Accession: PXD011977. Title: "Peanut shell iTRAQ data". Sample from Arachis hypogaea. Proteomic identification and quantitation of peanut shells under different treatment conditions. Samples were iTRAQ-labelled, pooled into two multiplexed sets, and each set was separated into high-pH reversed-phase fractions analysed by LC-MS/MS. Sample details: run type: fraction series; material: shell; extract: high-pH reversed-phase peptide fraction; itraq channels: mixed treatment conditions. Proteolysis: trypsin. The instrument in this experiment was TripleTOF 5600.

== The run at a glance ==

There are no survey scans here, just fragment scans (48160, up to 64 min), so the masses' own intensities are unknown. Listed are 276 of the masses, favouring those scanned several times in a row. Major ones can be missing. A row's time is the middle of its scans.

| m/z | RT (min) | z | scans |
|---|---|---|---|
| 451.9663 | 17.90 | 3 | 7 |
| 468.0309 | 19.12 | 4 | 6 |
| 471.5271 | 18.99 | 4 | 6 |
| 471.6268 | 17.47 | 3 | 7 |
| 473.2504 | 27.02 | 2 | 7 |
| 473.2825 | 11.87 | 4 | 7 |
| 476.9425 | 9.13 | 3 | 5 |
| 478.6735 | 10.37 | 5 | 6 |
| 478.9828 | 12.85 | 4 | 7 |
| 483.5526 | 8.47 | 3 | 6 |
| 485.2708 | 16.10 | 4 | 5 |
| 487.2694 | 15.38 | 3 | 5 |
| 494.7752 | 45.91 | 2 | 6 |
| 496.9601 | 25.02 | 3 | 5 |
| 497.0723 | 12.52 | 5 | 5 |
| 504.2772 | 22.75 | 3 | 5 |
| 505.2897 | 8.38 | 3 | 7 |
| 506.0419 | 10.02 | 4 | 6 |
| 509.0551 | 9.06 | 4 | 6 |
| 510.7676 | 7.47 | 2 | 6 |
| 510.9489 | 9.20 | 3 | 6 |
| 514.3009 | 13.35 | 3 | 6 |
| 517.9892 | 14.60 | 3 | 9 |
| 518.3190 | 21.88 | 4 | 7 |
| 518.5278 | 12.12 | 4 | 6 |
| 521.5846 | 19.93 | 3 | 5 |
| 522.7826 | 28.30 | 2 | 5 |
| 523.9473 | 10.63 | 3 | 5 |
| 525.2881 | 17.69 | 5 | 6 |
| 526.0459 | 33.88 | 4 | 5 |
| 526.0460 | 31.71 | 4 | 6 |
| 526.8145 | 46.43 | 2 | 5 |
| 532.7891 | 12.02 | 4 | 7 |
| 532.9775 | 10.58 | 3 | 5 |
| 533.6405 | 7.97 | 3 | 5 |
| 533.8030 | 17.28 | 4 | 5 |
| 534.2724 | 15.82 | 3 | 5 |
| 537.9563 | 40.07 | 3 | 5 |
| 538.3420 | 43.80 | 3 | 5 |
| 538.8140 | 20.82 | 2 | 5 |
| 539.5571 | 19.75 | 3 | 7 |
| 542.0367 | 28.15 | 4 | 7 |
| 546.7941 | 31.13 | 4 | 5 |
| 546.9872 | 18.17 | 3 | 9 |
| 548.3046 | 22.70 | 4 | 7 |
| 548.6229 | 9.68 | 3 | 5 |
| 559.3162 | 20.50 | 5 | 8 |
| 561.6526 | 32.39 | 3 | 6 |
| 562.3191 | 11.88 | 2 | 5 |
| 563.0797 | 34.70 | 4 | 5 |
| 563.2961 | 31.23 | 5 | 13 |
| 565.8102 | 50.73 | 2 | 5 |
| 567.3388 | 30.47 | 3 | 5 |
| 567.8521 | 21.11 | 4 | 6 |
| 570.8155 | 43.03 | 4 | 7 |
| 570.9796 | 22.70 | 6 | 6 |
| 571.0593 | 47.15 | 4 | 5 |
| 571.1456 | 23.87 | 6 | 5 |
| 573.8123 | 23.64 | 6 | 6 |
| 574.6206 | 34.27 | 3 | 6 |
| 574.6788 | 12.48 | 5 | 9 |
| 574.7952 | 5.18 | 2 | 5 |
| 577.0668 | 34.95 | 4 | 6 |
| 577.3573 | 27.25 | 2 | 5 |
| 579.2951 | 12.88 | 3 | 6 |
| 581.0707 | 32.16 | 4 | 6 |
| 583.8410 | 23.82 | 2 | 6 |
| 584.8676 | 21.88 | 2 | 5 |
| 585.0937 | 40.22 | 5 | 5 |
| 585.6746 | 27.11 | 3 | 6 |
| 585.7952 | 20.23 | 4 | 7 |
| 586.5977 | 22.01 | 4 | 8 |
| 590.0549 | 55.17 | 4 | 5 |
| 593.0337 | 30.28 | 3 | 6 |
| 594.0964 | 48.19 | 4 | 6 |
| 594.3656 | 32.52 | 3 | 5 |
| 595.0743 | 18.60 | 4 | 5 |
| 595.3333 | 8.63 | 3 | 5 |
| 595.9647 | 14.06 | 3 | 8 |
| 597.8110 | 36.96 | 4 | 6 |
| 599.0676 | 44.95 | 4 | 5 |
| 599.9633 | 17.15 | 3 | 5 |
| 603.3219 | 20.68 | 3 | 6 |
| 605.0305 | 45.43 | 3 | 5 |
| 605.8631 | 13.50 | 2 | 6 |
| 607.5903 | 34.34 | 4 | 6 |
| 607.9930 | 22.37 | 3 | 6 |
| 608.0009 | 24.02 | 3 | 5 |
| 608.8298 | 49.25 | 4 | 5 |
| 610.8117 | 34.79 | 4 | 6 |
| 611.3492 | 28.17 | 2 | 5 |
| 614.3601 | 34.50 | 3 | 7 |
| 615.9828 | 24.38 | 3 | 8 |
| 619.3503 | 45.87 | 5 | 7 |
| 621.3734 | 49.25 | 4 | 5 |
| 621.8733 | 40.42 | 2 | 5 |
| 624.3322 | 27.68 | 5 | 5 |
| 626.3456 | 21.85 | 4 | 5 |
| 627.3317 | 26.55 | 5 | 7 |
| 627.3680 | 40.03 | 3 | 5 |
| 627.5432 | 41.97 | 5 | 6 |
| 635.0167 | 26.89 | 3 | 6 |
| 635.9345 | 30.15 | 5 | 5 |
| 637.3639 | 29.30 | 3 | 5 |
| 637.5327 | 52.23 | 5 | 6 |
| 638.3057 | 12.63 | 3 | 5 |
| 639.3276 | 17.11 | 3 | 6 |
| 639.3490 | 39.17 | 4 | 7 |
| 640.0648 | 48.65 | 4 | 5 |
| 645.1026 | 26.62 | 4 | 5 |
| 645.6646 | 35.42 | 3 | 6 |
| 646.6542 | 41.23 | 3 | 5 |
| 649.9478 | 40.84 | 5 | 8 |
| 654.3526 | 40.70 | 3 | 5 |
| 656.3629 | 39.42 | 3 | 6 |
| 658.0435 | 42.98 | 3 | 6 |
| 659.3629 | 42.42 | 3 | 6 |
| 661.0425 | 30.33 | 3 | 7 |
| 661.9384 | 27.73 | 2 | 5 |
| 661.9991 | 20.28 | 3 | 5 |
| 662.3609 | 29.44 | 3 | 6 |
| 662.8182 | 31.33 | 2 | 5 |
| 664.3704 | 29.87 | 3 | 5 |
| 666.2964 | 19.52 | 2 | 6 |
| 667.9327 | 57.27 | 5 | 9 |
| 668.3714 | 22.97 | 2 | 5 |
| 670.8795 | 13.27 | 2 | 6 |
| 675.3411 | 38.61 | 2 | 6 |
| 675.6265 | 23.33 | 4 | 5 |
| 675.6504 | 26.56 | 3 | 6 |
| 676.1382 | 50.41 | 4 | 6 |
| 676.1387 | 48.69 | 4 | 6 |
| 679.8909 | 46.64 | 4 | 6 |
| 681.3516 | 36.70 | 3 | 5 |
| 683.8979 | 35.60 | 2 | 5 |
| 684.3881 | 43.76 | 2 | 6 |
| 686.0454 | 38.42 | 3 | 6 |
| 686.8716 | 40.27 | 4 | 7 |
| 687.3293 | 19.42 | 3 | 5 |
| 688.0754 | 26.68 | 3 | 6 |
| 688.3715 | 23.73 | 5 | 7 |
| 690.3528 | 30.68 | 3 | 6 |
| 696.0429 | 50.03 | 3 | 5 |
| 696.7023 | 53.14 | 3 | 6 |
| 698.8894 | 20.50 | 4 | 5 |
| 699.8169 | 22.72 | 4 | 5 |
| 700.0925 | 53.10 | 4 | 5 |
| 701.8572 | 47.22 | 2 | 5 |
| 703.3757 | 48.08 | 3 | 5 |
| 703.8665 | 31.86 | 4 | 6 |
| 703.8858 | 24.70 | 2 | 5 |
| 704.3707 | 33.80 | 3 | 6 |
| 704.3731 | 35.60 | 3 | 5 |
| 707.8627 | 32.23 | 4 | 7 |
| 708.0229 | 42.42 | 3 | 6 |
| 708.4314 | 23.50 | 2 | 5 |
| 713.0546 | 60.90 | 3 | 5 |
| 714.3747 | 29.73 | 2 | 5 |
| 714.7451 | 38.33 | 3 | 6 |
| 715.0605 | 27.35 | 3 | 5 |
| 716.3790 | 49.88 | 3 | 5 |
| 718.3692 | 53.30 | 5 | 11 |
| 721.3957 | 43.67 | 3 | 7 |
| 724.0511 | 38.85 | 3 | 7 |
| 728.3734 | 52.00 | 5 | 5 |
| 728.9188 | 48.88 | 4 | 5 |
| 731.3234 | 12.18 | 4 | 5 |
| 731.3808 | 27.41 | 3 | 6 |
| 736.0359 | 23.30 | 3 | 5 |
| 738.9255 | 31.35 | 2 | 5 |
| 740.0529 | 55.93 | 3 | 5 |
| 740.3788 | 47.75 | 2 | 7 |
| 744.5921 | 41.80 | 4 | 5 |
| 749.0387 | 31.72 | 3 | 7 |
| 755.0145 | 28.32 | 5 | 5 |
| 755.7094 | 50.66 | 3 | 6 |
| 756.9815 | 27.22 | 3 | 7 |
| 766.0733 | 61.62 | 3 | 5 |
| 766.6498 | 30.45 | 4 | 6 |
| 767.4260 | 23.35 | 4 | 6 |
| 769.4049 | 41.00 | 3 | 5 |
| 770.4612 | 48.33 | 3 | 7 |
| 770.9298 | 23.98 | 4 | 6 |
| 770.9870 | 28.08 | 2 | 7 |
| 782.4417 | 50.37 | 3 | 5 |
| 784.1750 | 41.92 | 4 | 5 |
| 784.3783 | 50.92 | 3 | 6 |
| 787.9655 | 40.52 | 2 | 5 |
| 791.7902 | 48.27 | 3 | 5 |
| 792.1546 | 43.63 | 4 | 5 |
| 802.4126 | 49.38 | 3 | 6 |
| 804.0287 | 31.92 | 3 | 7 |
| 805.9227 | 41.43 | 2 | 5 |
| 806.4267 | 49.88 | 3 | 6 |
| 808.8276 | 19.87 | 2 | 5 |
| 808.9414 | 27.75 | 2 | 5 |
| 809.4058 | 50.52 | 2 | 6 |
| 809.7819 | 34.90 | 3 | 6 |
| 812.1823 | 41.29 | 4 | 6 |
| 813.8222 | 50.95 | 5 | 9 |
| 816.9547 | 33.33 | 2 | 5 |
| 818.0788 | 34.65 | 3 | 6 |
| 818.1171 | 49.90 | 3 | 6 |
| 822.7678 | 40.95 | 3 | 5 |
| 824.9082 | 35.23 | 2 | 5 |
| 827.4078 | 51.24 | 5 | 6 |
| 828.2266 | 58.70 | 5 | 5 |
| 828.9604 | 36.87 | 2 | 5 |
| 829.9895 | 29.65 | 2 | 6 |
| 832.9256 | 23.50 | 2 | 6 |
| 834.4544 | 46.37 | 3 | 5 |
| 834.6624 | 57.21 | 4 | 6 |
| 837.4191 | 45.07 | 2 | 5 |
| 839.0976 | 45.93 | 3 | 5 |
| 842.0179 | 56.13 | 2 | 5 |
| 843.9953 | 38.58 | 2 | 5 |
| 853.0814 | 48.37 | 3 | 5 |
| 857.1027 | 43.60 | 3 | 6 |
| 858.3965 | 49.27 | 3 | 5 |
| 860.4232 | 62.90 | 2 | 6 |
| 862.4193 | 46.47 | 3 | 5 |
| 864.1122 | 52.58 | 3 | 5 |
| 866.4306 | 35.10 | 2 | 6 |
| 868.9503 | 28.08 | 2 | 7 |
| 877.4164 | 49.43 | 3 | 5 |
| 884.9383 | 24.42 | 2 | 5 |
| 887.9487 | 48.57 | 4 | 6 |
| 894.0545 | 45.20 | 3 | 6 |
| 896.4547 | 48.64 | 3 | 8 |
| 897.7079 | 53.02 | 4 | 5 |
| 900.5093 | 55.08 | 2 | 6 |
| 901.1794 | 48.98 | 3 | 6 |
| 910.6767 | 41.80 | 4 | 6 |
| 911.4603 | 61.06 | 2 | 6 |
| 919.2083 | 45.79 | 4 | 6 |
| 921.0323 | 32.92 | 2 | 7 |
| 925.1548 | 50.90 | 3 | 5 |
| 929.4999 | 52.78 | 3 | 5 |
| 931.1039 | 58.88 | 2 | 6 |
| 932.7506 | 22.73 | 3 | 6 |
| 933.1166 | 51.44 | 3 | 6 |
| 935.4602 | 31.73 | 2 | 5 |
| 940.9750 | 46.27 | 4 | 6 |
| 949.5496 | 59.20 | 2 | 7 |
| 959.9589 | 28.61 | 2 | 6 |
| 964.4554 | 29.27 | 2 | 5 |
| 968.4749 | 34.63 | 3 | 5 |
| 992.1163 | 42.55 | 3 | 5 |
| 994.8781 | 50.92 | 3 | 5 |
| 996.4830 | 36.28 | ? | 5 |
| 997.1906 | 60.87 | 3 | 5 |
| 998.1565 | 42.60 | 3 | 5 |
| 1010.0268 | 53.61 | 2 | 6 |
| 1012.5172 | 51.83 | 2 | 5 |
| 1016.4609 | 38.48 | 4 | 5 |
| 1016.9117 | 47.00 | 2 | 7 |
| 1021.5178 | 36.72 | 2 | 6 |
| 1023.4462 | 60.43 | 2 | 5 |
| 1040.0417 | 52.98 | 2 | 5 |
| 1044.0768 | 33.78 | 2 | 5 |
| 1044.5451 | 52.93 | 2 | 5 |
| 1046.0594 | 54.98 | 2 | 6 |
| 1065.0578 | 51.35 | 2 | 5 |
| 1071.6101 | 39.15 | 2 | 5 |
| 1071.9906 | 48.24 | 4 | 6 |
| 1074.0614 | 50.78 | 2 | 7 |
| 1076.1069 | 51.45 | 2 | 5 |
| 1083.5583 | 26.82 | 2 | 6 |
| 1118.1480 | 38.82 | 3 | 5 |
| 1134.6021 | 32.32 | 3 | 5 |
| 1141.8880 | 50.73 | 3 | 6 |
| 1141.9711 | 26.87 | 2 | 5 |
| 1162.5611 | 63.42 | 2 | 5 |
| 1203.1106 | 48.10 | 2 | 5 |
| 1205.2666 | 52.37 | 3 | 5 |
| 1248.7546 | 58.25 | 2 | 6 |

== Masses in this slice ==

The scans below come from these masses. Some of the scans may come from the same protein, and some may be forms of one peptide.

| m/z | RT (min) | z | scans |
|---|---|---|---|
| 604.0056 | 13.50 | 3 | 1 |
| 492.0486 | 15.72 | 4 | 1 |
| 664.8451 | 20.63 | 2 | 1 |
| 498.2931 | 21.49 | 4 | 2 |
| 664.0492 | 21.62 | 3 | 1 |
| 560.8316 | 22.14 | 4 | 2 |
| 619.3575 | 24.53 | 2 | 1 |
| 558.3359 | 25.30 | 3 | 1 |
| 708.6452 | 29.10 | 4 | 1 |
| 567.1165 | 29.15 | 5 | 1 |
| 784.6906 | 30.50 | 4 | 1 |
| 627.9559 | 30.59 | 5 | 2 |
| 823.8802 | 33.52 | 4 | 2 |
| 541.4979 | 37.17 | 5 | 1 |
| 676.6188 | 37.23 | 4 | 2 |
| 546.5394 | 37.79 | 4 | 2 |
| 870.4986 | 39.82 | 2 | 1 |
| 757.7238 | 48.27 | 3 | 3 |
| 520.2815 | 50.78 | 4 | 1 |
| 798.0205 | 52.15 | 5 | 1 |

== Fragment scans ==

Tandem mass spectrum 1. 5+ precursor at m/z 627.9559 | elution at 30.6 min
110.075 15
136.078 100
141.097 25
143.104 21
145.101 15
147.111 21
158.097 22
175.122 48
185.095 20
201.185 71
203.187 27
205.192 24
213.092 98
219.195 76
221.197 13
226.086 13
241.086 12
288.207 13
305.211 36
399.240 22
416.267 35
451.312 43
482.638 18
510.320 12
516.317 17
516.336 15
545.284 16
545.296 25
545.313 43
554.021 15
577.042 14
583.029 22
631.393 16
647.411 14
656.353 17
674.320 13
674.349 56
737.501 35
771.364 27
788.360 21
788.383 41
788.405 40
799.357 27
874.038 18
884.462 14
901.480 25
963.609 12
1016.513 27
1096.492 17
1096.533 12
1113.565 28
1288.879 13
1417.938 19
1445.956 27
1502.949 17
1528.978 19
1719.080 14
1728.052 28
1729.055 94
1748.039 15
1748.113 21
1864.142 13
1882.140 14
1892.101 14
Candidate: [iTRAQ8plex]-K[iTRAQ8plex]K[iTRAQ8plex]FETLSYLPDLNEEQLR
P(correct): 0.99
Ion assignments:
136.078  immonium Y
1729.055  b7-H2O
674.349  y5
175.122  y1
788.383  y6
305.211  tag ion
416.267  y3
737.501  b1
1113.565  y9
771.364  y6-NH3
1016.513  y8
545.296  y4
901.480  y7
399.240  y3-NH3
583.029  b7^3
1528.978  b5-H2O
874.038  b7^2
482.638  b4^3
516.336  b5^3
554.021  b6^3
884.462  y7-NH3
1288.879  a3
288.207  y2
1096.533  y9-NH3

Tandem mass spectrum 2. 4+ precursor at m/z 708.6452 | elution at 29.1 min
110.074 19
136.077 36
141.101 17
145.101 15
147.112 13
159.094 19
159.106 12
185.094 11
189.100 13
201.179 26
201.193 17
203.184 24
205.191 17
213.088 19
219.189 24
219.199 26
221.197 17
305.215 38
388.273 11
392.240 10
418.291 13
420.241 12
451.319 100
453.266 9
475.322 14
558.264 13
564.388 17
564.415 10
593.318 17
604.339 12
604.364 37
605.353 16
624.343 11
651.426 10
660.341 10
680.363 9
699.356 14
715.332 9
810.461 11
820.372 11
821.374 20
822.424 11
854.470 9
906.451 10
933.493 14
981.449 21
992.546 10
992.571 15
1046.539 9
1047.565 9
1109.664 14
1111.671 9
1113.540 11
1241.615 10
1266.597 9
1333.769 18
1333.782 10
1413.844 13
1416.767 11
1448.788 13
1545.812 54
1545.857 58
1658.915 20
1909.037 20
Candidate: [iTRAQ8plex]-KFETLSYLPDLNEEQLRK[iTRAQ8plex]
P(correct): 0.40
Runners-up: K[iTRAQ8plex]FETLSYLPDLNEEQLRK[iTRAQ8plex] (prob. 0.10); other (prob. 0.50)
Localization is not certain.
Ion assignments (best match):
451.319  y1
1545.857  y10
136.077  immonium Y
1909.037  y13
1658.915  y11
1333.769  y8
992.571  b6-H2O
1448.788  y9
810.461  b4
854.470  b12-H2O^2
453.266  b5-H2O^2

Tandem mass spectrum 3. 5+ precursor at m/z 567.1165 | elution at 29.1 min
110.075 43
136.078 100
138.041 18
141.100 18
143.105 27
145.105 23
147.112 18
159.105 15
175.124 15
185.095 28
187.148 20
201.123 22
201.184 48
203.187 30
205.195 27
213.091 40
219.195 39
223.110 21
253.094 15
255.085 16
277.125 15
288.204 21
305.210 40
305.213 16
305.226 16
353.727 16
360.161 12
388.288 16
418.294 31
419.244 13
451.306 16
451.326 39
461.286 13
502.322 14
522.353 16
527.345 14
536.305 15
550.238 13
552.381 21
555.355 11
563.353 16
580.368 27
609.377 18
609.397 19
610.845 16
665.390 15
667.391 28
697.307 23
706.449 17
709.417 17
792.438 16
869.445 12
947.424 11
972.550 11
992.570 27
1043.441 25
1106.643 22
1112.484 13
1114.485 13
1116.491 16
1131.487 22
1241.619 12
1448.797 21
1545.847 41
Candidate: K[iTRAQ8plex]FETLSYLPDLNEEQLRK[iTRAQ8plex]
P(correct): 0.75
Runners-up: [iTRAQ8plex]-KFETLSYLPDLNEEQLRK[iTRAQ8plex] (prob. 0.10); other (prob. 0.15)
Localization is not certain.
Ion assignments (best match):
136.078  immonium Y
1545.847  y10
305.210  tag ion
667.391  y8^2
992.570  b6-H2O
580.368  b2
1106.643  y6
1448.797  y9
552.381  a2
709.417  b3
610.845  y7^2
563.353  b2-NH3

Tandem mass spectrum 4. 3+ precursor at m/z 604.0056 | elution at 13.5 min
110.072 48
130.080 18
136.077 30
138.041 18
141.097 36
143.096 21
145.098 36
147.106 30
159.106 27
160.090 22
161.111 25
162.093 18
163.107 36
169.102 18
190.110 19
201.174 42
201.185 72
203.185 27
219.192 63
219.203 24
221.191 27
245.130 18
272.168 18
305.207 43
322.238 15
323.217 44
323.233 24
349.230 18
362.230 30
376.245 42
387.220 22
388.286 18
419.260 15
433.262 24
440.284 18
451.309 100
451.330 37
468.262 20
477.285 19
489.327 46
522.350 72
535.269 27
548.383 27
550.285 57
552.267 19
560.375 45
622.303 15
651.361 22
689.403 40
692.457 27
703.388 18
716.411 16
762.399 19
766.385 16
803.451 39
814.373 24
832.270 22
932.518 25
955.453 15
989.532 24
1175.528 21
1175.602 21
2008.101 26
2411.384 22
Candidate: [iTRAQ8plex]-ALAENEGEGLAK[iTRAQ8plex]
P(correct): 0.99
Ion assignments:
451.309  y1
522.350  y2
489.327  b2
560.375  b3
376.245  b1
689.403  b4
803.451  b5
692.457  y4
989.532  b7
1175.602  b9

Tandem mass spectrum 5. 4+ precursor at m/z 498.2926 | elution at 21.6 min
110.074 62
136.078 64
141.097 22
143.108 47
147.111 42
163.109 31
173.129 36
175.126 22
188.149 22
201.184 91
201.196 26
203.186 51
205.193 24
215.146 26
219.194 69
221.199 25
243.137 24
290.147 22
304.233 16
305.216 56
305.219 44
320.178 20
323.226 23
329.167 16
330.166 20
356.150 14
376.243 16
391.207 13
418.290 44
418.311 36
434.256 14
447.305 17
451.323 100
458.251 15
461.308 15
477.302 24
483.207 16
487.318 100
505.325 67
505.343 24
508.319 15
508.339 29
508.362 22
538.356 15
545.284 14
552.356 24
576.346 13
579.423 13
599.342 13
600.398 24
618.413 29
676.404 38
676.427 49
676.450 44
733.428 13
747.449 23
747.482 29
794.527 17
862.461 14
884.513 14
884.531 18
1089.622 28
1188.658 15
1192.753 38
Candidate: [iTRAQ8plex]-LSIEIVM[Oxidation]HAPAGK[iTRAQ8plex]
P(correct): 0.99
Ion assignments:
451.323  y1
487.318  b2-H2O
505.325  b2
110.074  immonium H
676.427  y4
418.290  b1
618.413  b3
508.339  y2
600.398  b3-H2O
747.449  b4
330.166  int SIE
884.531  y6
458.251  y10^3
434.256  y6-NH3^2

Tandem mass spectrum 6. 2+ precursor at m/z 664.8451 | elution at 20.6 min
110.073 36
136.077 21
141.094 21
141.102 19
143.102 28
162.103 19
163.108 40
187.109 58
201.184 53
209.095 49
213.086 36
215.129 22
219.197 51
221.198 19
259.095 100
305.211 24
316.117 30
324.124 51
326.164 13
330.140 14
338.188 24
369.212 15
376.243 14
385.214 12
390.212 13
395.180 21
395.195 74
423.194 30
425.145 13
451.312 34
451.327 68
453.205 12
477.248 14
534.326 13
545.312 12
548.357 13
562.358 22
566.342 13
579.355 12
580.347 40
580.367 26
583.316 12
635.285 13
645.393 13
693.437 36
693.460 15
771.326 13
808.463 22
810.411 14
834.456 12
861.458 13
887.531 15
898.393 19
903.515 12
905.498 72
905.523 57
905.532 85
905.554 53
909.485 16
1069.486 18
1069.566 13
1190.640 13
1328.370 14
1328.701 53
Candidate: unassigned

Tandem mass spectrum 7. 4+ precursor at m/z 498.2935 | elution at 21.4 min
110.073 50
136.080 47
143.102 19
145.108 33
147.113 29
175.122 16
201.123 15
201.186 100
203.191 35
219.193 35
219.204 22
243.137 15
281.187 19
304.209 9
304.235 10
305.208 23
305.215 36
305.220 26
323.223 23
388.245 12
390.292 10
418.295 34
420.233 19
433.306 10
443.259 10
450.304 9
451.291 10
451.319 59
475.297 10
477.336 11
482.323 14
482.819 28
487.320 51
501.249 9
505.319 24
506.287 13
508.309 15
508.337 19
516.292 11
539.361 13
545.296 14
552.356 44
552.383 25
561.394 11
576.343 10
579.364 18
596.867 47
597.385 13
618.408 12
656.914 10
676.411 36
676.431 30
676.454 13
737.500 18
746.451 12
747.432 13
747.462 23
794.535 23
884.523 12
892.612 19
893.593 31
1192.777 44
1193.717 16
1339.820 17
The same precursor as scan 5 and at about the same time. Recurring here: scan 5's b1, b2, b3, b4, y1, y2, y4 and y6.
Candidate: [iTRAQ8plex]-LSIEIVM[Oxidation]HAPAGK[iTRAQ8plex]
P(correct): 0.99
Ion assignments:
451.319  y1
487.320  b2-H2O
110.073  immonium H
418.295  b1
676.431  y4
505.319  b2
747.462  b4
508.337  y2
884.523  y6
618.408  b3
477.336  a2
516.292  y7^2
433.306  y1-H2O

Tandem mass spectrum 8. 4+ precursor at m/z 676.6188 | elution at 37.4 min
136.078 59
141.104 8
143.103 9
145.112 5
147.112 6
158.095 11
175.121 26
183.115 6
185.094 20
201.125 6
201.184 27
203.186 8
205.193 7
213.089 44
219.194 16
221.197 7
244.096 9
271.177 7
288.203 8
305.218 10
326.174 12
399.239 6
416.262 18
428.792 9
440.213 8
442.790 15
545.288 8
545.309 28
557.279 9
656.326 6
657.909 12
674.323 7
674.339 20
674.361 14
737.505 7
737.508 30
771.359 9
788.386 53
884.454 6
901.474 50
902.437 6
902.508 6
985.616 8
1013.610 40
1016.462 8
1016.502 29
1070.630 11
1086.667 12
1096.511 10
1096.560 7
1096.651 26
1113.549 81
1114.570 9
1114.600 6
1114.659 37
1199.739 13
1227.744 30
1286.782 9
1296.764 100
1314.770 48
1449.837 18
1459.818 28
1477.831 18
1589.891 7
Compared with scan 1, this peptide measures about 432.30 Da lighter. Recurring here: that scan's y2, y3, y4, y5, y6, y7, y8 and y9.
Candidate: [iTRAQ8plex]-K[iTRAQ8plex]FETLSYLPDLNEEQLR
P(correct): 0.99
Ion assignments:
1296.764  b6-H2O
1113.549  y9
136.078  immonium Y
788.386  y6
901.474  y7
1314.770  b6
1013.610  b3
1114.659  b4
737.508  b1
1227.744  b5
1016.502  y8
1459.818  b7-H2O
545.309  y4
1096.651  b4-H2O
175.121  y1
674.339  y5
1477.831  b7
416.262  y3
442.790  b2^2
657.909  b6^2
1086.667  a4
158.095  y1-NH3
1096.511  y9-NH3
771.359  y6-NH3
557.279  y9^2
1286.782  a6
288.203  y2
985.616  a3
440.213  int PDLN
271.177  y2-NH3
656.326  y5-H2O
884.454  y7-NH3
399.239  y3-NH3

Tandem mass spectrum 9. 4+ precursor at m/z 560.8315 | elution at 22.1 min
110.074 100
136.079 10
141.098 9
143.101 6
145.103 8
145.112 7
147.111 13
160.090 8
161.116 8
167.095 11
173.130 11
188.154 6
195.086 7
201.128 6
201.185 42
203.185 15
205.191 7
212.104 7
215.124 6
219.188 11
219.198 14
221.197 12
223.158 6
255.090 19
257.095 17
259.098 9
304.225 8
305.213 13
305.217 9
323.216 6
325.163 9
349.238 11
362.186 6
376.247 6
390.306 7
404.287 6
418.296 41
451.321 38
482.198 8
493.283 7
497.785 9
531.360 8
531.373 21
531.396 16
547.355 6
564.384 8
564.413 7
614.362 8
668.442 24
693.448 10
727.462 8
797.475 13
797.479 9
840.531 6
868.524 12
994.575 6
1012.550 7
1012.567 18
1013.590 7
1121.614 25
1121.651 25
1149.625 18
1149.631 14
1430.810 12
Candidate: [iTRAQ8plex]-LLHEASGHVVTVELK[iTRAQ8plex]
P(correct): 0.99
Ion assignments:
110.074  immonium H
418.296  b1
451.321  y1
668.442  b3
531.373  b2
1012.567  b7
1149.631  b8
305.213  tag ion
1430.810  b11-H2O
868.524  b5
693.448  y3
497.785  b7-H2O^2
797.479  b4
564.413  y2
390.306  a1
840.531  a5
994.575  b7-H2O

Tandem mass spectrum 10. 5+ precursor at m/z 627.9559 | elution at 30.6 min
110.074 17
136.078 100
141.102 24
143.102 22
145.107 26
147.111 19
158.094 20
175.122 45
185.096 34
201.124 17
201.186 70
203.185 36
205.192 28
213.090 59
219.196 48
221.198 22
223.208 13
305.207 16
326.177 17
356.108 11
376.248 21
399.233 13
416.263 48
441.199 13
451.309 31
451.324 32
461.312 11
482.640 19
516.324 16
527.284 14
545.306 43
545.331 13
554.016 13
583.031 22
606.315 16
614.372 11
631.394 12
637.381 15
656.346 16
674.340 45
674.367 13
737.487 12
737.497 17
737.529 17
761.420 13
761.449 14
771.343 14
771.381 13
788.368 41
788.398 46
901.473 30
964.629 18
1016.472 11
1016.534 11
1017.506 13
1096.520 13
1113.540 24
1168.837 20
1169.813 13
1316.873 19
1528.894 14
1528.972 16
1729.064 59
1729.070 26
The same precursor as scan 1 and at about the same time. Recurring here: scan 1's b7^3, y1, y3, y4, y5, y6, y7 and y9.
Candidate: [iTRAQ8plex]-K[iTRAQ8plex]K[iTRAQ8plex]FETLSYLPDLNEEQLR
P(correct): 0.99
Ion assignments:
136.078  immonium Y
416.263  y3
788.398  y6
175.122  y1
674.340  y5
545.306  y4
901.473  y7
1729.070  b7-H2O
1113.540  y9
583.031  b7^3
158.094  y1-NH3
482.640  b4^3
1316.873  b3
737.497  b1
656.346  y5-H2O
1528.972  b5-H2O
516.324  b5^3
637.381  b8^3
527.284  y4-H2O
554.016  b6^3
399.233  y3-NH3
1096.520  y9-NH3
1169.813  b2

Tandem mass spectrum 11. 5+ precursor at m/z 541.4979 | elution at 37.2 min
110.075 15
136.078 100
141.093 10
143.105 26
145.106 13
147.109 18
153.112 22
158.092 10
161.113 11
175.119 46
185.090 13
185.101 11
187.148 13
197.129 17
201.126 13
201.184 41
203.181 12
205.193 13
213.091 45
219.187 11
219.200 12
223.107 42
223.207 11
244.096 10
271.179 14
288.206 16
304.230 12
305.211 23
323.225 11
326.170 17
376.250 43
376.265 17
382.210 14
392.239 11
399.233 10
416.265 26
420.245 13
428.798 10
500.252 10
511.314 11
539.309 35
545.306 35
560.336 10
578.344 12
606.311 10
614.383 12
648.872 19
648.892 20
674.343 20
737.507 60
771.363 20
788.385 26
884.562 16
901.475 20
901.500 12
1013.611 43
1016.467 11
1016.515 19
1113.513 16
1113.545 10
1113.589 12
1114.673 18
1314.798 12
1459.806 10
The same neutral mass as scan 8, in a different charge state and at about the same time. Recurring here: scan 8's y2, y3, y4, y5, y6, y7, y8 and y9.
Candidate: [iTRAQ8plex]-K[iTRAQ8plex]FETLSYLPDLNEEQLR
P(correct): 0.99
Ion assignments:
136.078  immonium Y
737.507  b1
175.119  y1
1013.611  b3
545.306  y4
788.385  y6
416.265  y3
305.211  tag ion
674.343  y5
648.892  b6-H2O^2
901.475  y7
771.363  y6-NH3
1016.515  y8
1114.673  b4
326.170  int LPD
288.206  y2
271.179  y2-NH3
1314.798  b6
614.383  b5^2
158.092  y1-NH3
1113.545  y9
399.233  y3-NH3

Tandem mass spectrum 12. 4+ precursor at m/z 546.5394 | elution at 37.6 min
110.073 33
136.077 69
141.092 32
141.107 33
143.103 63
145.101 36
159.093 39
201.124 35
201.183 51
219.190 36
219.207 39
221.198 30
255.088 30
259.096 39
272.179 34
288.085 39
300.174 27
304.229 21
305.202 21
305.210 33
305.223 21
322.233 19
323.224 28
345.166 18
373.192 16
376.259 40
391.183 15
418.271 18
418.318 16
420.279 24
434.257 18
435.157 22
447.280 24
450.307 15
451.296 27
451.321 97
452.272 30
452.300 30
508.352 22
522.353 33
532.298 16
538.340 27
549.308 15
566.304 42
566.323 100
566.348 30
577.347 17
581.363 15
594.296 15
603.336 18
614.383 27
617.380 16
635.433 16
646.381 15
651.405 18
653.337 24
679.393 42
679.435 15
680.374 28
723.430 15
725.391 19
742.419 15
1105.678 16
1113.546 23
Candidate: [iTRAQ8plex]-FNLFDGDISQQYK[iTRAQ8plex]
P(correct): 0.90
Ion assignments:
566.323  b2
451.321  y1
136.077  immonium Y
305.210  tag ion
452.272  b1
614.383  y2
1113.546  b7
651.405  a3
549.308  b2-NH3

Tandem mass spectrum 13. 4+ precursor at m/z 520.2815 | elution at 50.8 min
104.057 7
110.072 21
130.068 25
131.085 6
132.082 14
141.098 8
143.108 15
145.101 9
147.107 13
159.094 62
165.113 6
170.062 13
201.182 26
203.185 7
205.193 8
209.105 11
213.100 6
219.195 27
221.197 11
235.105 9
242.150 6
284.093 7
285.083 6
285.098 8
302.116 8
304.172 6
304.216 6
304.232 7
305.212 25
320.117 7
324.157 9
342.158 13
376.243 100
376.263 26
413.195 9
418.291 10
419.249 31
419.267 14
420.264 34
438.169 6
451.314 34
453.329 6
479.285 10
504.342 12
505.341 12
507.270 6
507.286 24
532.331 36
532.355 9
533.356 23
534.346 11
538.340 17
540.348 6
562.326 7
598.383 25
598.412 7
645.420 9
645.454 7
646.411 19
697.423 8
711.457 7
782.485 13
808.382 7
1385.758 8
Candidate: [iTRAQ8plex]-AMWDFGFHALFK[iTRAQ8plex]
P(correct): 0.99
Ion assignments:
376.243  b1
159.094  immonium W
451.314  y1
598.383  y2
305.212  tag ion
507.286  b2
110.072  immonium H
782.485  y4
479.285  a2
1385.758  y9
711.457  y3
808.382  b4
562.326  y7^2

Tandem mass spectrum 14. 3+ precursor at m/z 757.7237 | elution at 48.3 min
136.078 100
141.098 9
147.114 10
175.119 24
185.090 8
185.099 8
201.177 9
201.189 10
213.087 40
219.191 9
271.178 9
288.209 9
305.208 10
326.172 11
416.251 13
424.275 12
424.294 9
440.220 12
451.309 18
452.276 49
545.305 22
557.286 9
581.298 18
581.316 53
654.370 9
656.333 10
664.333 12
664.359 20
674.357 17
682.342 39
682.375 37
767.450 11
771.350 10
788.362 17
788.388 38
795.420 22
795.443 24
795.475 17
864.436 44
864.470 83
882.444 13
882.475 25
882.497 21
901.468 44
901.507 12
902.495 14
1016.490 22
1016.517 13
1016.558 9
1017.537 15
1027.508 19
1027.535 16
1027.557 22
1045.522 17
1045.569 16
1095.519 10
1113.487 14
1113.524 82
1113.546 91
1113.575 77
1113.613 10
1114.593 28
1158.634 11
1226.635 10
Against scan 8, this peptide measures about 432.30 Da lighter. Shared peaks include scan 8's y1, y4, y6, y7, y8, y9 and y9^2. Moved by the same mass: scan 8's b3 to 581.316 (b2 here), b4 to 682.375 (b3 here), b5 to 795.443 (b4 here).
Candidate: [iTRAQ8plex]-FETLSYLPDLNEEQLR
P(correct): 0.99
Ion assignments:
136.078  immonium Y
1113.546  y9
864.470  b5-H2O
581.316  b2
452.276  b1
901.468  y7
213.087  int PD
788.388  y6
682.375  b3
175.119  y1
795.443  b4
545.305  y4
795.420  y13^2
1016.490  y8
882.497  b5
664.359  b3-H2O
674.357  y5
1045.569  b6
1027.535  b6-H2O
326.172  int LPD
1158.634  b7
656.333  y5-H2O
1226.635  y10
771.350  y6-NH3
557.286  y9^2
654.370  a3
424.294  a1
271.178  y2-NH3

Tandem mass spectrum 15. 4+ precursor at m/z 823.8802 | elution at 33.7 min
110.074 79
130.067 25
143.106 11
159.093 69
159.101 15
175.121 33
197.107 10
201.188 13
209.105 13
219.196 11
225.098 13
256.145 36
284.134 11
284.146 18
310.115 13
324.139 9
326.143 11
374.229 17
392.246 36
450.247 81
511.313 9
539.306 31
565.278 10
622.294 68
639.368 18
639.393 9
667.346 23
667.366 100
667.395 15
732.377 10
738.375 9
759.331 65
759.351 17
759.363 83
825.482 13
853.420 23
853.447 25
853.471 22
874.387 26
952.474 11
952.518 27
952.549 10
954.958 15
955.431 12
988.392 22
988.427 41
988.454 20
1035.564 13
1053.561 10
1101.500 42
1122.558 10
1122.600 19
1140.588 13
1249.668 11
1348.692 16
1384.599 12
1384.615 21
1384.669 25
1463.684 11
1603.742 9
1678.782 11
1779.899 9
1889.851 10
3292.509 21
Candidate: [iTRAQ8plex]-SFQWVTSHADGTGTEPWLNDHGDFQR
P(correct): 0.99
Ion assignments:
667.366  b3
450.247  y3
110.074  immonium H
159.093  immonium W
622.294  y5
1101.500  y9
988.427  y8
392.246  b1
175.121  y1
539.306  b2
952.518  b5
874.387  y7
853.447  b4
1384.615  y11
3292.509  precursor
1122.600  b7-H2O
639.368  a3
759.351  y6
1348.692  b9
954.958  b15^2
1140.588  b7
225.098  int SH
209.105  int HA
1035.564  b6-H2O
310.115  int DHG
1678.782  b13
326.143  int TSH
732.377  b10^2
565.278  y4
1053.561  b6
511.313  a2

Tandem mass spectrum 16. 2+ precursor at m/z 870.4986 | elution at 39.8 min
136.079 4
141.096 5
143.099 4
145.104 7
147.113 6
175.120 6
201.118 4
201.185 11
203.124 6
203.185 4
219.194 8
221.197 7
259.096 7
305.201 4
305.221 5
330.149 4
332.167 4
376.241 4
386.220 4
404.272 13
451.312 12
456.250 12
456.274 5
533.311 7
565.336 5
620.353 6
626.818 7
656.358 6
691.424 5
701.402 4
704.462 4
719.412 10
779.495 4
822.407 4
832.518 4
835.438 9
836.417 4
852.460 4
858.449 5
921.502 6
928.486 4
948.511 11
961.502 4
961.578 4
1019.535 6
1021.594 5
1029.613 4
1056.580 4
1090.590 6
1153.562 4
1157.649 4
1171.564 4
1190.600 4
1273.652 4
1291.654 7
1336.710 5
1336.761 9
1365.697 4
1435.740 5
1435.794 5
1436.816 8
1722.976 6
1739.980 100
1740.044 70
Candidate: [iTRAQ8plex]-VESVLETLNK[iTRAQ8plex]
P(correct): 0.90
Ion assignments:
451.312  y1
719.412  b4
1336.761  y9
620.353  b3
691.424  a4
779.495  y4
832.518  b5
701.402  b4-H2O
1157.649  b8-H2O

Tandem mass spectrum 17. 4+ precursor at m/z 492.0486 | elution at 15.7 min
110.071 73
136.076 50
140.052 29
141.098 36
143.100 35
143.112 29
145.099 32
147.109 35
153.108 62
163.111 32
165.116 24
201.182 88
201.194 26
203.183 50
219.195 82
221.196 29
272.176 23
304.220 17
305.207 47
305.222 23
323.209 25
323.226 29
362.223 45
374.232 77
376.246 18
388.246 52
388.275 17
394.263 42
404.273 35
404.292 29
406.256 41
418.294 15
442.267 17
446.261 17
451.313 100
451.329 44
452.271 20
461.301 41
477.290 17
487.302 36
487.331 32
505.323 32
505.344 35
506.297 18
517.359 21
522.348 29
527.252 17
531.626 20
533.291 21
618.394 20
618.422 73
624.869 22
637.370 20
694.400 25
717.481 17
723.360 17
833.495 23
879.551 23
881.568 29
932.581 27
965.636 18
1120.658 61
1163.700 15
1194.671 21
Candidate: [iTRAQ8plex]-TVLVQSTVEK[iTRAQ8plex]PR
P(correct): 0.99
Ion assignments:
374.232  y7^3
618.422  b3
1120.658  y7
406.256  b1
505.323  b2
487.331  b2-H2O
932.581  b6
272.176  y2
624.869  y8^2
717.481  b4

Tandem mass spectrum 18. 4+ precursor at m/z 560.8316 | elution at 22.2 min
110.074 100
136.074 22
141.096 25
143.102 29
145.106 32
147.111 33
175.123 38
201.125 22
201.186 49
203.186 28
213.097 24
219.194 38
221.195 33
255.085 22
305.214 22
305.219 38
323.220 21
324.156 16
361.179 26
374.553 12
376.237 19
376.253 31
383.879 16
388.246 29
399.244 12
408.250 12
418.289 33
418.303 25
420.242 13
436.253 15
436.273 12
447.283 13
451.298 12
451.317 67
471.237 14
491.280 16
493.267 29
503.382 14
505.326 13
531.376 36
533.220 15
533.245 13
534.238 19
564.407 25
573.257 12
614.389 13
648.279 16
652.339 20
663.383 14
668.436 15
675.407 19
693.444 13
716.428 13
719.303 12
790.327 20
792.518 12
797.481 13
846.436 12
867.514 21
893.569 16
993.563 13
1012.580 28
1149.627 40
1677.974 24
The same precursor as scan 9 and at about the same time. The peaks in common include scan 9's b2, b3, b4, b7, b8, y1, y2 and y3.
Candidate: [iTRAQ8plex]-LLHEASGHVVTVELK[iTRAQ8plex]
P(correct): 0.99
Ion assignments:
110.074  immonium H
451.317  y1
1149.627  b8
531.376  b2
388.246  y4-NH3^2
1012.580  b7
418.303  b1
564.407  y2
305.214  tag ion
383.879  b8^3
893.569  y5
668.436  b3
503.382  a2
797.481  b4
693.444  y3
447.283  y5^2
792.518  y4
399.244  b4^2

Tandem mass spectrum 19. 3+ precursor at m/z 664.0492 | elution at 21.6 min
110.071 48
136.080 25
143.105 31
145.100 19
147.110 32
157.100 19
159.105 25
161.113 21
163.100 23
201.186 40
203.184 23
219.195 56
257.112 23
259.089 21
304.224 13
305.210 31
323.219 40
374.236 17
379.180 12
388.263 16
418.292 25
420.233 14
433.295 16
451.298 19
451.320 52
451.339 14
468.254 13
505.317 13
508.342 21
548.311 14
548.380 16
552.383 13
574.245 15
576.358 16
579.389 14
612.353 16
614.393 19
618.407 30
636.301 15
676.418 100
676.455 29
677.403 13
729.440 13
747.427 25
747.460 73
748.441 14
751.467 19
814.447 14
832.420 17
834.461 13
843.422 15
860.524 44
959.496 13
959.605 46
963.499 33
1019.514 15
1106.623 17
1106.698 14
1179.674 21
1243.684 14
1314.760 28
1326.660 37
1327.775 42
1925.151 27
Same neutral mass as scan 5, at another charge and at about the same time. The peaks in common include that scan's b1, b2, b3, b4, y1, y2 and y4.
Candidate: [iTRAQ8plex]-LSIEIVM[Oxidation]HAPAGK[iTRAQ8plex]
P(correct): 0.99
Ion assignments:
676.418  y4
747.460  b4
451.320  y1
110.071  immonium H
959.605  b6
860.524  b5
305.210  tag ion
618.407  b3
1314.760  b9
418.292  b1
508.342  y2
1106.623  b7
374.236  y5^2
1243.684  b8
505.317  b2
729.440  b4-H2O

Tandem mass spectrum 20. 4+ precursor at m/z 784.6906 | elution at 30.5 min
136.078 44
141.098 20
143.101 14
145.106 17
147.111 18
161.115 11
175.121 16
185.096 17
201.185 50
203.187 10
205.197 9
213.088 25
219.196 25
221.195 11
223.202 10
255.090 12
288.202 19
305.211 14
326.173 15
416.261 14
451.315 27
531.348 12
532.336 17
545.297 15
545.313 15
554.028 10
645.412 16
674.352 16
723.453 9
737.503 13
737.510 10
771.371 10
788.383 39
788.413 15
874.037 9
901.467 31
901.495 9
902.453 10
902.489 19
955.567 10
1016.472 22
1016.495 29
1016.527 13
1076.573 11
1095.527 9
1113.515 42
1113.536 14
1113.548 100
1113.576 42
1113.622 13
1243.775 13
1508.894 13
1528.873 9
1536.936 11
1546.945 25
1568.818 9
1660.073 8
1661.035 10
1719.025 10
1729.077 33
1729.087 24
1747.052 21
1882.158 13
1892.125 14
Same neutral mass as scan 1, in a different charge state and at about the same time. Recurring here: scan 1's y2, y3, y4, y5, y6, y7, y8 and y9.
Candidate: [iTRAQ8plex]-K[iTRAQ8plex]K[iTRAQ8plex]FETLSYLPDLNEEQLR
P(correct): 0.99
Ion assignments:
1113.548  y9
136.078  immonium Y
788.383  y6
1729.077  b7-H2O
901.467  y7
1016.495  y8
1546.945  b5
1747.052  b7
288.202  y2
175.121  y1
674.352  y5
545.297  y4
416.261  y3
1892.125  b8-H2O
305.211  tag ion
554.028  b6^3
737.510  b1
955.567  b8^2
771.371  y6-NH3
874.037  b7^2
723.453  b4^2
1095.527  y9-H2O
1660.073  b6

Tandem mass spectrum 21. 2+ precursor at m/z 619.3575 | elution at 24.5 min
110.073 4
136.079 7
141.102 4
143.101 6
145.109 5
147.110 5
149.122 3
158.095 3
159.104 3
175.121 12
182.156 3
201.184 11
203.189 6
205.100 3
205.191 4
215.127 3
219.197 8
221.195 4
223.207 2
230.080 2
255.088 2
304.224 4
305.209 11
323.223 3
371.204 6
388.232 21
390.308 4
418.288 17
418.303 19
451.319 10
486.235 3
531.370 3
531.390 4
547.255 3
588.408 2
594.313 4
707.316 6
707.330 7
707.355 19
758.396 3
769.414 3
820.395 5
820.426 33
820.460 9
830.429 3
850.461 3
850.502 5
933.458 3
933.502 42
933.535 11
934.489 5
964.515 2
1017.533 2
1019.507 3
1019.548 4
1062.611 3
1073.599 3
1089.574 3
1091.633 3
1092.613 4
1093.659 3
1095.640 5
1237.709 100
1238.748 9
Candidate: [iTRAQ8plex]-IIGFDNVR
P(correct): 0.98
Ion assignments:
820.426  y7
388.232  y3
418.303  b1
707.355  y6
175.121  y1
371.204  y3-NH3
850.502  b5
390.308  a1
531.390  b2
486.235  y4-NH3
158.095  y1-NH3
588.408  b3

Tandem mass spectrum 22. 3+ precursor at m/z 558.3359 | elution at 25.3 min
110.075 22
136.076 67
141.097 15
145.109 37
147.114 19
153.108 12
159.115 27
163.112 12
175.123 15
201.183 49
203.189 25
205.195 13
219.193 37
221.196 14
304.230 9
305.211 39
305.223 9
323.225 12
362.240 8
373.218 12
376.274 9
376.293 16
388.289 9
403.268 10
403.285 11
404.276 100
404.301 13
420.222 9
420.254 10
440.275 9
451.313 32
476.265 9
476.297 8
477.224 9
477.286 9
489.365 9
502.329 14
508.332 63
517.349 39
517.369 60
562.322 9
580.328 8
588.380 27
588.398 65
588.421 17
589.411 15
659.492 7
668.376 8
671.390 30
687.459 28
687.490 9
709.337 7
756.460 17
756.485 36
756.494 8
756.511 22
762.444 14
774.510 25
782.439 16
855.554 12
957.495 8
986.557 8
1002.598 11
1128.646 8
Candidate: [iTRAQ8plex]-VLAVSVEYGK[iTRAQ8plex]
P(correct): 0.99
Ion assignments:
404.276  b1
136.076  immonium Y
588.398  b3
508.332  y2
517.369  b2
305.211  tag ion
451.313  y1
671.390  y3
687.459  b4
774.510  b5
376.293  a1
782.439  y4-H2O
855.554  b6-H2O
1002.598  b7
489.365  a2
986.557  y6
756.494  b5-H2O

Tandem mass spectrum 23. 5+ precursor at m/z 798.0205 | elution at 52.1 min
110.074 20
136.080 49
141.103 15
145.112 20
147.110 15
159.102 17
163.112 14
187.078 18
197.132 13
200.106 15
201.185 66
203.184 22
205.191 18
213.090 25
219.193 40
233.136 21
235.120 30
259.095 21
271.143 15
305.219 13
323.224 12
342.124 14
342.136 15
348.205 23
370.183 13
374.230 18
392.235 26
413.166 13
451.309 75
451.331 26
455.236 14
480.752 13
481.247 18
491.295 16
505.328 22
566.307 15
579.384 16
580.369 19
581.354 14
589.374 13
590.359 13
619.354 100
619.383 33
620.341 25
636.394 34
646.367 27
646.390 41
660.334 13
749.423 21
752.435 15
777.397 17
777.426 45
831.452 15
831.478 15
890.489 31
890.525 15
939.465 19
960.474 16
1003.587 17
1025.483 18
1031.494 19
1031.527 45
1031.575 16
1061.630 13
Candidate: [iTRAQ8plex]-AGGVGMILTNNEEYGEELVADPHLLPAAALGQK[iTRAQ8plex]
P(correct): 0.60
Runners-up: other (prob. 0.40)
Ion assignments:
451.309  y1
777.426  b6
646.390  b5
636.394  y3
619.383  y3-NH3
110.074  immonium H
1003.587  b8
579.384  y2
890.525  b7

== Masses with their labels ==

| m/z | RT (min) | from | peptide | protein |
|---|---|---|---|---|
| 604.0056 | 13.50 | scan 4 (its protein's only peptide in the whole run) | [iTRAQ8plex]-ALAENEGEGLAK[iTRAQ8plex] | dihydrolipoyl dehydrogenase (A0A445AWI7) (rests on one peptide) |
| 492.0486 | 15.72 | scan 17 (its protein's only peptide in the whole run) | [iTRAQ8plex]-TVLVQSTVEK[iTRAQ8plex]PR | Uncharacterized protein (A0A444YLF8) (rests on one peptide) |
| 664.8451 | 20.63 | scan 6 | unknown | - |
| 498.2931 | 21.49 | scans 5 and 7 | [iTRAQ8plex]-LSIEIVM[Oxidation]HAPAGK[iTRAQ8plex] | Bet v I/Major latex protein domain-containing protein (A0A445BZQ8) |
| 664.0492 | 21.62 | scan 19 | [iTRAQ8plex]-LSIEIVM[Oxidation]HAPAGK[iTRAQ8plex] | Bet v I/Major latex protein domain-containing protein (A0A445BZQ8) |
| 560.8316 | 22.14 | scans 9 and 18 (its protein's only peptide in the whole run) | [iTRAQ8plex]-LLHEASGHVVTVELK[iTRAQ8plex] | Small nuclear ribonucleoprotein Sm D3 (A0A445AJK8) (rests on one peptide) |
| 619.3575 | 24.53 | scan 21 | [iTRAQ8plex]-IIGFDNVR | RBCS |
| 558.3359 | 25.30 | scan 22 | [iTRAQ8plex]-VLAVSVEYGK[iTRAQ8plex] | Alpha/beta hydrolase fold-3 domain-containing protein (A0A444X3C5) |
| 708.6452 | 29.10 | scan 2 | [iTRAQ8plex]-KFETLSYLPDLNEEQLRK[iTRAQ8plex] (only a guess) | RBCS, if the peptide is right |
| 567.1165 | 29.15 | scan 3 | K[iTRAQ8plex]FETLSYLPDLNEEQLRK[iTRAQ8plex] (site uncertain) | RBCS |
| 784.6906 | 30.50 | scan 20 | [iTRAQ8plex]-K[iTRAQ8plex]K[iTRAQ8plex]FETLSYLPDLNEEQLR | RBCS |
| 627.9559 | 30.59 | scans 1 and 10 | [iTRAQ8plex]-K[iTRAQ8plex]K[iTRAQ8plex]FETLSYLPDLNEEQLR | RBCS |
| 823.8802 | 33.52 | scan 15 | [iTRAQ8plex]-SFQWVTSHADGTGTEPWLNDHGDFQR | Alpha/beta hydrolase fold-3 domain-containing protein (A0A444X3C5) |
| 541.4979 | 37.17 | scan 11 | [iTRAQ8plex]-K[iTRAQ8plex]FETLSYLPDLNEEQLR | RBCS |
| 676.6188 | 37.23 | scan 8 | [iTRAQ8plex]-K[iTRAQ8plex]FETLSYLPDLNEEQLR | RBCS |
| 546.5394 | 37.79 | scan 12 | [iTRAQ8plex]-FNLFDGDISQQYK[iTRAQ8plex] | Bet v I/Major latex protein domain-containing protein (A0A445BZQ8) |
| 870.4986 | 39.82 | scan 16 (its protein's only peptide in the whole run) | [iTRAQ8plex]-VESVLETLNK[iTRAQ8plex] | BRO1 domain-containing protein (A0A444YGG3) (rests on one peptide) |
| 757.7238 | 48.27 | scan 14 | [iTRAQ8plex]-FETLSYLPDLNEEQLR | RBCS |
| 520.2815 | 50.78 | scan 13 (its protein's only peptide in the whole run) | [iTRAQ8plex]-AMWDFGFHALFK[iTRAQ8plex] | glucose-6-phosphate 1-epimerase (A0A444WRX1) (rests on one peptide) |
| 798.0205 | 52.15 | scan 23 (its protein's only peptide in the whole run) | [iTRAQ8plex]-AGGVGMILTNNEEYGEELVADPHLLPAAALGQK[iTRAQ8plex] (uncertain) | Subtilisin-like protease SBT1.7 (A0A444YW37), if the peptide is right (rests on one peptide) |

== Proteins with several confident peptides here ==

- Scans 1, 3, 8, 10, 11, 14, 20 and 21: 5 peptides of Ribulose bisphosphate carboxylase small subunit, chloroplastic (RBCS, A0A444X9E1). These scans cover residues 68-86 and 159-166 of its 181 residues. Scan 2 may belong here too.
- Scans 5, 7, 12 and 19: 2 peptides of Bet v I/Major latex protein domain-containing protein (Ahy_A08g040489, A0A445BZQ8). These scans cover residues 7-19 and 86-98 of its 153 residues.
- Scans 15 and 22: 2 peptides of Alpha/beta hydrolase fold-3 domain-containing protein (Ahy_B10g103163, A0A444X3C5). These scans cover residues 108-117 and 133-158 of its 305 residues.